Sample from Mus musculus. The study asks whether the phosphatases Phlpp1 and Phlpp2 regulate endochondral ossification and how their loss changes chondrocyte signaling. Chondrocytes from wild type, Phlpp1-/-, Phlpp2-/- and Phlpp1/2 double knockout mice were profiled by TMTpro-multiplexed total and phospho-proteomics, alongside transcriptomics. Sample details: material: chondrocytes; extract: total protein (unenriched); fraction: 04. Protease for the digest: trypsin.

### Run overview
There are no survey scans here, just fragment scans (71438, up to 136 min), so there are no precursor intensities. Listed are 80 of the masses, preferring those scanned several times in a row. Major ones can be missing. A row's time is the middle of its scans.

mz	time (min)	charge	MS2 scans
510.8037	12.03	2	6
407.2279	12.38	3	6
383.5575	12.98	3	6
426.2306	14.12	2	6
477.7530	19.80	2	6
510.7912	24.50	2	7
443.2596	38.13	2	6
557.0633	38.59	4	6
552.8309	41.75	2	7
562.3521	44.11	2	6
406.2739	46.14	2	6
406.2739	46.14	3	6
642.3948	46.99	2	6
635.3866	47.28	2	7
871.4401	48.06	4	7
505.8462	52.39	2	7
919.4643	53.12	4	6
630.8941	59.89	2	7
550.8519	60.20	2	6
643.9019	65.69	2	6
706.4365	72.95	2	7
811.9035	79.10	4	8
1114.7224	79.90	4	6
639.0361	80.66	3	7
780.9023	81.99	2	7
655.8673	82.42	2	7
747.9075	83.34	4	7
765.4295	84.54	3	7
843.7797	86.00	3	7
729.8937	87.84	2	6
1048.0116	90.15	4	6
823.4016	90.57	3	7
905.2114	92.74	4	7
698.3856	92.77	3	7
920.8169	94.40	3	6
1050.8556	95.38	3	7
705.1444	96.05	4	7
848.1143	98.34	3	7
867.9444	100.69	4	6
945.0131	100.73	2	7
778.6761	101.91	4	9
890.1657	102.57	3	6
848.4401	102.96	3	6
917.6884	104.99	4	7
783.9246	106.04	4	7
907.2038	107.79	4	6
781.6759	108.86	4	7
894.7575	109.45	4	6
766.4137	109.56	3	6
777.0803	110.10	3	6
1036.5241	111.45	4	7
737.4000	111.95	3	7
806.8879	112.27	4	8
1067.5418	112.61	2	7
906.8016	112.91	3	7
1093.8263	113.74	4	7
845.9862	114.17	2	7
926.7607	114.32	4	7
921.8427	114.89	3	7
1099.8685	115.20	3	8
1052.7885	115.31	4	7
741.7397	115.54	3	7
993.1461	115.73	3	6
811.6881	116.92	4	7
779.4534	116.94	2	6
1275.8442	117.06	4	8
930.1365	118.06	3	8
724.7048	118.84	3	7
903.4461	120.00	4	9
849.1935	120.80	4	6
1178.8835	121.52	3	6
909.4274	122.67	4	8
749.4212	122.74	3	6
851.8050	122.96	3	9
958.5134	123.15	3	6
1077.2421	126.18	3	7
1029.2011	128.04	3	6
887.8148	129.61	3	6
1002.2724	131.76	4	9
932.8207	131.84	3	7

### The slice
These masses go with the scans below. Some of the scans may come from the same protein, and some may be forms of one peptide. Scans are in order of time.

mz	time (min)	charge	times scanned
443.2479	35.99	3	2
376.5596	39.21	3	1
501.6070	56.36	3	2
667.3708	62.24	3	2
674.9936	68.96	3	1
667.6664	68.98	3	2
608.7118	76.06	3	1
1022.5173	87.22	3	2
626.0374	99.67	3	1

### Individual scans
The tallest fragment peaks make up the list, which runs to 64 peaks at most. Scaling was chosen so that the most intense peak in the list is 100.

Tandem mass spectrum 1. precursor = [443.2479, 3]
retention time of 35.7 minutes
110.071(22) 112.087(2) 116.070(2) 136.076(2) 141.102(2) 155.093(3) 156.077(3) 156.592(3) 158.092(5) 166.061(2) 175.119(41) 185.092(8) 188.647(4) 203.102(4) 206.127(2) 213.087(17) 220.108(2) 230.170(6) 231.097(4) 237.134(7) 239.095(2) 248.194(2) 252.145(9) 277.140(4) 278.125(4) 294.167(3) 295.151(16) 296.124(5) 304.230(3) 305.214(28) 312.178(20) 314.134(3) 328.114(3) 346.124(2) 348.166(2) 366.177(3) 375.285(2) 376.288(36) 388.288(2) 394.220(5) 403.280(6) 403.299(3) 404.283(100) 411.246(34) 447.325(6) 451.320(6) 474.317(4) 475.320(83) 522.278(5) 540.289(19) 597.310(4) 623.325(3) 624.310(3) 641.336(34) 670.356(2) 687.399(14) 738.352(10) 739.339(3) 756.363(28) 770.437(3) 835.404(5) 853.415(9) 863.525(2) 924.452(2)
Best candidate: (tmtpro)-VAPDTEVHR
Estimated probability: 99%
Alternatives: none
From: Chondroitin sulfate proteoglycan 4 (Cspg4, Q8VHY0)
Peak labels:
b1	404.283
b2	475.320
y1	175.119
a1	376.288
y3	411.246
y5	641.336
y6	756.363
whole tag	305.214
imm(H)	110.071
y2	312.178
y4	540.289
PD internal	213.087
y2-NH3	295.151
b4	687.399
y6-H2O	738.352
y7	853.415
PD-CO internal	185.092
VH internal	237.134
a2	447.325
y1-NH3	158.092
y3-NH3	394.220
y4-H2O	522.278
y7-H2O	835.404
PDT-H2O internal	296.124
TE internal	231.097
TE-CO internal	203.102
y2++	156.592
DTE-H2O internal	328.114
y5-NH3	624.310
PDT internal	314.134
y2-H2O	294.167
y6-NH3	739.339
y5-H2O	623.325
EVH internal	366.177
b5-H2O	770.437
imm(R-NH3)	112.087
EVH-H2O internal	348.166
y3++	206.127
y8	924.452
DTE internal	346.124

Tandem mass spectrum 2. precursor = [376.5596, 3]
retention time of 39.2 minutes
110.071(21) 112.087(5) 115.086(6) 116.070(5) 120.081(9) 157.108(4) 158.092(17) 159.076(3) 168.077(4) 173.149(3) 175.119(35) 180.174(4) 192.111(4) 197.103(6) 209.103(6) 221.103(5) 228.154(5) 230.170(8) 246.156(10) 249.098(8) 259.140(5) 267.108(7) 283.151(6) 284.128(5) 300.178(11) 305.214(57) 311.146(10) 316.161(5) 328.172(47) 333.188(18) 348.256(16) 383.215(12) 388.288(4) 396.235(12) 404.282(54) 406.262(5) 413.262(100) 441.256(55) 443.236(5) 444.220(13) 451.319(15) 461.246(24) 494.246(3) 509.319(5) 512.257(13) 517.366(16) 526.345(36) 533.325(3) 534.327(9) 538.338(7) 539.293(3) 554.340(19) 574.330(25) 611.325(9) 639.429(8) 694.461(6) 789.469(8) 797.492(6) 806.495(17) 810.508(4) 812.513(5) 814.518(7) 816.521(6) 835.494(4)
Best candidate: RGNLLLQGTR
Estimated probability: 99%
Alternatives: none
From: Chondroitin sulfate proteoglycan 4 (Cspg4, Q8VHY0)
Peak labels:
a4	413.262
b4	441.256
b3	328.172
a5	526.345
y1	175.119
y5	574.330
y4	461.246
b5	554.340
y3	333.188
y1-NH3	158.092
y4-NH3	444.220
a3	300.178
b3-NH3	311.146
b2-NH3	197.103
imm(R-NH3)	112.087
y4-H2O	443.236
y3-NH3	316.161
y2-NH3	259.140
y1-H2O	157.108

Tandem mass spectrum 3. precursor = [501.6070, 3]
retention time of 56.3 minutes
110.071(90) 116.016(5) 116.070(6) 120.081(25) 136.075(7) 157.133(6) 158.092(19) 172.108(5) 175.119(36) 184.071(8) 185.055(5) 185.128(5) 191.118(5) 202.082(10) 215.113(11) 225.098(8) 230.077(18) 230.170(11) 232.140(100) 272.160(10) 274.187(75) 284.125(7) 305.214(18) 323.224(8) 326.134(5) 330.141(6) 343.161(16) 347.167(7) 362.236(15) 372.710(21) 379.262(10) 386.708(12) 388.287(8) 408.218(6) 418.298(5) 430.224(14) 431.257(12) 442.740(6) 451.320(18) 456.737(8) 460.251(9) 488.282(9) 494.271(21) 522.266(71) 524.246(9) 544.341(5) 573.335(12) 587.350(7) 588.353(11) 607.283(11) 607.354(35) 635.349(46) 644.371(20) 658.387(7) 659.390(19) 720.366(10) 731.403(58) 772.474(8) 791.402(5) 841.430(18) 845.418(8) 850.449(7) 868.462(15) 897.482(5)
Best candidate: (tmtpro)-GC(cam)LHSAILN(deam)GR
Estimated probability: 99%
Alternatives: none
From: Chondroitin sulfate proteoglycan 4 (Cspg4, Q8VHY0)
Peak labels:
y2	232.140
imm(H)	110.071
b2	522.266
y7	731.403
b3	635.349
y1	175.119
a3	607.354
a2	494.271
y6	644.371
y1-NH3	158.092
whole tag	305.214
b5-H2O	841.430
b1	362.236
y8	868.462
b5++	430.224
y5	573.335
b4++	386.708
y2-NH3	215.113
SAI internal	272.160
y4	460.251
b6-H2O++	456.737
HS internal	225.098
y8-H2O	850.449
y3	347.167
y3-NH3	330.141
AI-CO internal	157.133
AI internal	185.128

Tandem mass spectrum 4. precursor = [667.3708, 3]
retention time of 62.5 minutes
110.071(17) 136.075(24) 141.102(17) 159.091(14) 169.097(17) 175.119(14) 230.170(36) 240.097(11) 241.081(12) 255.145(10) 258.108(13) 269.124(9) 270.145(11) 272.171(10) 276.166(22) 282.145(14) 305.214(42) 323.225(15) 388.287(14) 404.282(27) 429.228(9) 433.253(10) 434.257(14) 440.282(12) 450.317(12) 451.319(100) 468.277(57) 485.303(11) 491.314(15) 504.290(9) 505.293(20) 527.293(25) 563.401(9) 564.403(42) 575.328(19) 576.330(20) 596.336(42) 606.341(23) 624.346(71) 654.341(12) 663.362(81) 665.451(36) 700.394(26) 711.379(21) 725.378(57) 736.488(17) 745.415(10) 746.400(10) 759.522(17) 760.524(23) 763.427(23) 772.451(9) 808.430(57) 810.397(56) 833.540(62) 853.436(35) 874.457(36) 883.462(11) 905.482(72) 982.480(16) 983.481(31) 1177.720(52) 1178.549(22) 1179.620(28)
Best candidate: (tmtpro)-VSDGM(ox)QASAPATLK(tmtpro)
Estimated probability: 99%
Alternatives: none
From: Chondroitin sulfate proteoglycan 4 (Cspg4, Q8VHY0)
Peak labels:
y1	451.319
b4	663.362
y5	833.540
b5	810.397
whole tag	305.214
y2	564.403
b6-CH4SO	874.457
y3	665.451
b1	404.282
b3	606.341
y4	736.488
b2	491.314
PAT internal	270.145
b5-CH4SO	746.400
Another precursor seems to contribute: (tmtpro)-YQEQELPPSPPSAPR [z=3] - y1 175.119, y2 272.171, y5 527.293, b2 596.336, y6 624.346, y7 711.379, b3 725.378, y8 808.430, b4 853.436, y9 905.482, b5 982.480

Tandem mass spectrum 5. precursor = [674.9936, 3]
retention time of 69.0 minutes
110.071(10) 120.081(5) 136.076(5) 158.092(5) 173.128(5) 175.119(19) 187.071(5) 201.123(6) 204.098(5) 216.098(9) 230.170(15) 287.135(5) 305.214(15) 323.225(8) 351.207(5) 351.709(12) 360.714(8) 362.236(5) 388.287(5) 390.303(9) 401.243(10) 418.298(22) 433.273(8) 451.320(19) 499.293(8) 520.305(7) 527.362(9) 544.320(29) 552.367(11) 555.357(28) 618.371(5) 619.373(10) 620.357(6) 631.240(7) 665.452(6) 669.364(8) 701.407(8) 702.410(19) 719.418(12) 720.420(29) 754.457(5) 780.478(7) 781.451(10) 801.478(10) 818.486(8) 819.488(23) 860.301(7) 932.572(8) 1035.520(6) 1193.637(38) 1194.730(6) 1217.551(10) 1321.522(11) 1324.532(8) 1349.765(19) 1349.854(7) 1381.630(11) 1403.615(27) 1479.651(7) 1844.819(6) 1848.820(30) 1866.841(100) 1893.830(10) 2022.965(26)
Best candidate: (tmtpro)-LSDGESFSQSDLQAGR plus a sodium ion in place of a proton (+21.982 Da), site not determined
Estimated probability: 40%
Alternatives: another sequence or form - 60%
From: Chondroitin sulfate proteoglycan 4 (Cspg4, Q8VHY0), if the peptide is right
Peak labels:
y5	544.320
y13	1403.615
precursor	2022.965
b1	418.298
y1	175.119
whole tag	305.214
a1	390.303
b11	1479.651
b3	620.357
imm(F)	120.081
y1-NH3	158.092

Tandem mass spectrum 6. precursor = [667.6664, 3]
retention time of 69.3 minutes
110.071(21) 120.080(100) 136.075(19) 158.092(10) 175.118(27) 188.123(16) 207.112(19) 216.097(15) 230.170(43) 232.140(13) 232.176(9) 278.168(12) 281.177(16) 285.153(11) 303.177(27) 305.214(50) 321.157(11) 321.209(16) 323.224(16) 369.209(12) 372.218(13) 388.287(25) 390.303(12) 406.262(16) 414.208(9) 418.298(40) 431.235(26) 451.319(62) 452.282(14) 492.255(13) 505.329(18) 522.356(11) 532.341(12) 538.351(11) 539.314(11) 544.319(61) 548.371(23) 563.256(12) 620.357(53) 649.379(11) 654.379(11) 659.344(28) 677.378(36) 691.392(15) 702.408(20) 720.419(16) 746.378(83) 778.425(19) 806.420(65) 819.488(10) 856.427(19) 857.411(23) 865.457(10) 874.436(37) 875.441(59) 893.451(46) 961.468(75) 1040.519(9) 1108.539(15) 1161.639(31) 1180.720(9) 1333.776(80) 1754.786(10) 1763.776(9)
Best candidate: (tmtpro)-LSDGESFSQSDLQAGR
Estimated probability: 99%
Alternatives: none
From: Chondroitin sulfate proteoglycan 4 (Cspg4, Q8VHY0)
Peak labels:
imm(F)	120.080
y7	746.378
y9	961.468
b5	806.420
y5	544.319
b6-H2O	875.441
b3	620.357
whole tag	305.214
b6	893.451
b1	418.298
y8	874.436
b4	677.378
y6	659.344
y1	175.118
y3	303.177
y4	431.235
y8-NH3	857.411
a5	778.425
y8-H2O	856.427
b2	505.329
y10	1108.539
SQ internal	216.097
y2	232.140
a1	390.303
a4	649.379
a6	865.457
y1-NH3	158.092
y4-NH3	414.208
b7	1040.519

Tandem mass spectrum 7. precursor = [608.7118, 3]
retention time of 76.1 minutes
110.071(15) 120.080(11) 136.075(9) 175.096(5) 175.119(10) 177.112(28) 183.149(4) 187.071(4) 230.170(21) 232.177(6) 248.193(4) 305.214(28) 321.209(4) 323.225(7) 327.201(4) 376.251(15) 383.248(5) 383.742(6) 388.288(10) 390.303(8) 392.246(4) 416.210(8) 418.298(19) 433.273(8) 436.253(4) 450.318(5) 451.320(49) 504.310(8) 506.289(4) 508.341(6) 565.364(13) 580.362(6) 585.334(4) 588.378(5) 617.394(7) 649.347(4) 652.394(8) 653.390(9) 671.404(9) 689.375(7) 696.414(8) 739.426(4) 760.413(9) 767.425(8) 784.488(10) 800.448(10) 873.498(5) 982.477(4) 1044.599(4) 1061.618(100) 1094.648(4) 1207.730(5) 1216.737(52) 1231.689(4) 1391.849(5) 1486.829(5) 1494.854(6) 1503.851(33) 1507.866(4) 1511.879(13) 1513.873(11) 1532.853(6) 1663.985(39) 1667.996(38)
Best candidate: (tmtpro)-QALLSLEGTRK(tmtpro)
Estimated probability: 90%
Alternatives: none
From: Chondroitin sulfate proteoglycan 4 (Cspg4, Q8VHY0)
Peak labels:
y1	451.320
whole tag	305.214
b1	433.273
b2	504.310
y9-NH3++	652.394
b3	617.394
y8	1207.730
y4++	383.248
y10	1391.849
y7	1094.648

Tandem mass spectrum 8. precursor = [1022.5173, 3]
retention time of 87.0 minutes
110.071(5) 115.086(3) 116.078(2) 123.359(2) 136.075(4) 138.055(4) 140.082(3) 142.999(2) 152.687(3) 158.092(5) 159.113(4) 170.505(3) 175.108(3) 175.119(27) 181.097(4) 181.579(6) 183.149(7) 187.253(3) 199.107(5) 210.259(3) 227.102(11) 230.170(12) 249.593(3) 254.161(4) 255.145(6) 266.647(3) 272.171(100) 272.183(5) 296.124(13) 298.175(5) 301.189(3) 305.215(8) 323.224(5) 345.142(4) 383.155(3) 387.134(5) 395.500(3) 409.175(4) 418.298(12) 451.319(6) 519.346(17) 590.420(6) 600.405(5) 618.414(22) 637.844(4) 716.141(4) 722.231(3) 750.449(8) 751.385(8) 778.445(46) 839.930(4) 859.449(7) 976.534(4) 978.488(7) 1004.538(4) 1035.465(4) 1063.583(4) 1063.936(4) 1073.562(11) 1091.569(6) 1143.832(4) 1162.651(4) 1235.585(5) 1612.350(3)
Best candidate: (tmtpro)-LTVC(cam)PESVQPLSSQSLSASSSTGADPR
Estimated probability: 90%
Alternatives: none
From: Chondroitin sulfate proteoglycan 4 (Cspg4, Q8VHY0)
Peak labels:
y2	272.171
b4	778.445
y1	175.119
b3	618.414
b2	519.346
b1	418.298
b7-H2O	1073.562
PE internal	227.102
a4	750.449
whole tag	305.215
a3	590.420
b7	1091.569
y2-NH3	255.145
PE-CO internal	199.107
y1-NH3	158.092
b3-H2O	600.405
C(cam)PE internal	387.134
y13	1235.585
PLS internal	298.175
y11	1035.465
b6	1004.538
y2-H2O	254.161
TGAD internal	345.142
a7	1063.583

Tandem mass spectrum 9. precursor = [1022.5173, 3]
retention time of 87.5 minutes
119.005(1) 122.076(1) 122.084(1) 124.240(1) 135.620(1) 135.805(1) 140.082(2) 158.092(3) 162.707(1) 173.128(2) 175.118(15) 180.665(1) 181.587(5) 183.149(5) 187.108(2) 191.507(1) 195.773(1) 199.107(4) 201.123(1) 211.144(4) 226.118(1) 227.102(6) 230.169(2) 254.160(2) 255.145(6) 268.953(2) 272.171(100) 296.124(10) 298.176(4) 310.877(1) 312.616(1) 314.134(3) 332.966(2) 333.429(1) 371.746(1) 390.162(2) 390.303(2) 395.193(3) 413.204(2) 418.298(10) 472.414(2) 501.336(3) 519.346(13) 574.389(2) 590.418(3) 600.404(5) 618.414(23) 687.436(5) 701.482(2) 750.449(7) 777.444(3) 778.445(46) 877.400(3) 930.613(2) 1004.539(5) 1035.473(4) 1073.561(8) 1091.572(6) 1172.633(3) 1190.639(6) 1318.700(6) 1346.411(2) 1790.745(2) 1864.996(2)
The same precursor as scan 8. Recurring here: that scan's b2, b3, b4, b6, b7, y1, y2 and y11.
Best candidate: (tmtpro)-LTVC(cam)PESVQPLSSQSLSASSSTGADPR
Estimated probability: 90%
Alternatives: none
From: Chondroitin sulfate proteoglycan 4 (Cspg4, Q8VHY0)
Peak labels:
y2	272.171
b4	778.445
b3	618.414
y1	175.118
b2	519.346
PES-H2O internal	296.124
b1	418.298
b7-H2O	1073.561
a4	750.449
b9	1318.700
PE internal	227.102
y2-NH3	255.145
b7	1091.572
b8	1190.639
b6	1004.539
b3-H2O	600.404
PL-CO internal	183.149
PLS internal	298.176
PE-CO internal	199.107
y11	1035.473
PL internal	211.144
y1-NH3	158.092
b8-H2O	1172.633
y9	877.400
b2-H2O	501.336
PES internal	314.134
a3	590.418
y2-H2O	254.160
SV internal	187.108
a1	390.303
TV-CO internal	173.128
PESV internal	413.204
SSQS internal	390.162
TV internal	201.123
QP internal	226.118

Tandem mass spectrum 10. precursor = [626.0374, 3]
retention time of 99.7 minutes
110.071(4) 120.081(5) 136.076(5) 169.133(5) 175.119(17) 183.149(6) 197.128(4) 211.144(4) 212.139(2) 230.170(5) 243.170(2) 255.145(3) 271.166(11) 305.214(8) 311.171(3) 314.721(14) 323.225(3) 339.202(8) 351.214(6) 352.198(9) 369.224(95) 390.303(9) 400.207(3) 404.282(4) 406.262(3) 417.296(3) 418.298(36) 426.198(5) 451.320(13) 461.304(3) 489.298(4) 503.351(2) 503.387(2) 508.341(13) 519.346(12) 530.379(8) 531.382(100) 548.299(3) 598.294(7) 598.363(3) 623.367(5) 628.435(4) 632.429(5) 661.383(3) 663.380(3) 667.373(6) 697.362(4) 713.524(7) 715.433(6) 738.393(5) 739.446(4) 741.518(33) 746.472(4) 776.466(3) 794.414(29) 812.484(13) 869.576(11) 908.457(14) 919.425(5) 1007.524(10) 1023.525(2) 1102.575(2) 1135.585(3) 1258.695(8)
Best candidate: (tmtpro)-ILPIQVNPVNDPPR
Estimated probability: 99%
Alternatives: none
From: Chondroitin sulfate proteoglycan 4 (Cspg4, Q8VHY0)
Peak labels:
b2	531.382
y3	369.224
b1	418.298
b4	741.518
y7	794.414
y1	175.119
y8	908.457
b5	869.576
y9	1007.524
y3-NH3	352.198
a1	390.303
PIQ internal	339.202
whole tag	305.214
y5	598.294
a4	713.524
y3-H2O	351.214
LP-CO internal	183.149
PVND internal	426.198
PV-CO internal	169.133
b3	628.435
LP internal	211.144
y6	697.362
PV internal	197.128
VNP internal	311.171
y2-NH3	255.145
y10	1135.585
a2	503.387

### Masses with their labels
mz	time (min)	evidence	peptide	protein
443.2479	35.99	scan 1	(tmtpro)-VAPDTEVHR	Cspg4
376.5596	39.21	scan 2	RGNLLLQGTR	Cspg4
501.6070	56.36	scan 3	(tmtpro)-GC(cam)LHSAILN(deam)GR	Cspg4
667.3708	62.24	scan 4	(tmtpro)-VSDGM(ox)QASAPATLK(tmtpro)	Cspg4
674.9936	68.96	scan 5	(tmtpro)-LSDGESFSQSDLQAGR, carrying a sodium ion in place of a proton (+21.982 Da) at an undetermined site (only a guess)	Cspg4, if the peptide is right
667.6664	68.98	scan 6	(tmtpro)-LSDGESFSQSDLQAGR	Cspg4
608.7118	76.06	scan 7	(tmtpro)-QALLSLEGTRK(tmtpro)	Cspg4
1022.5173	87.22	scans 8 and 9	(tmtpro)-LTVC(cam)PESVQPLSSQSLSASSSTGADPR	Cspg4
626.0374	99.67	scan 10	(tmtpro)-ILPIQVNPVNDPPR	Cspg4

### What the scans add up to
- Scans 1, 2, 3, 4, 6, 7, 8, 9 and 10: 8 peptides of Chondroitin sulfate proteoglycan 4 (Cspg4, Q8VHY0). These scans cover residues 169-179, 542-555, 643-656, 836-861, 1530-1538 and 1584-1621 of its 2327 residues. Scan 5 may belong here too.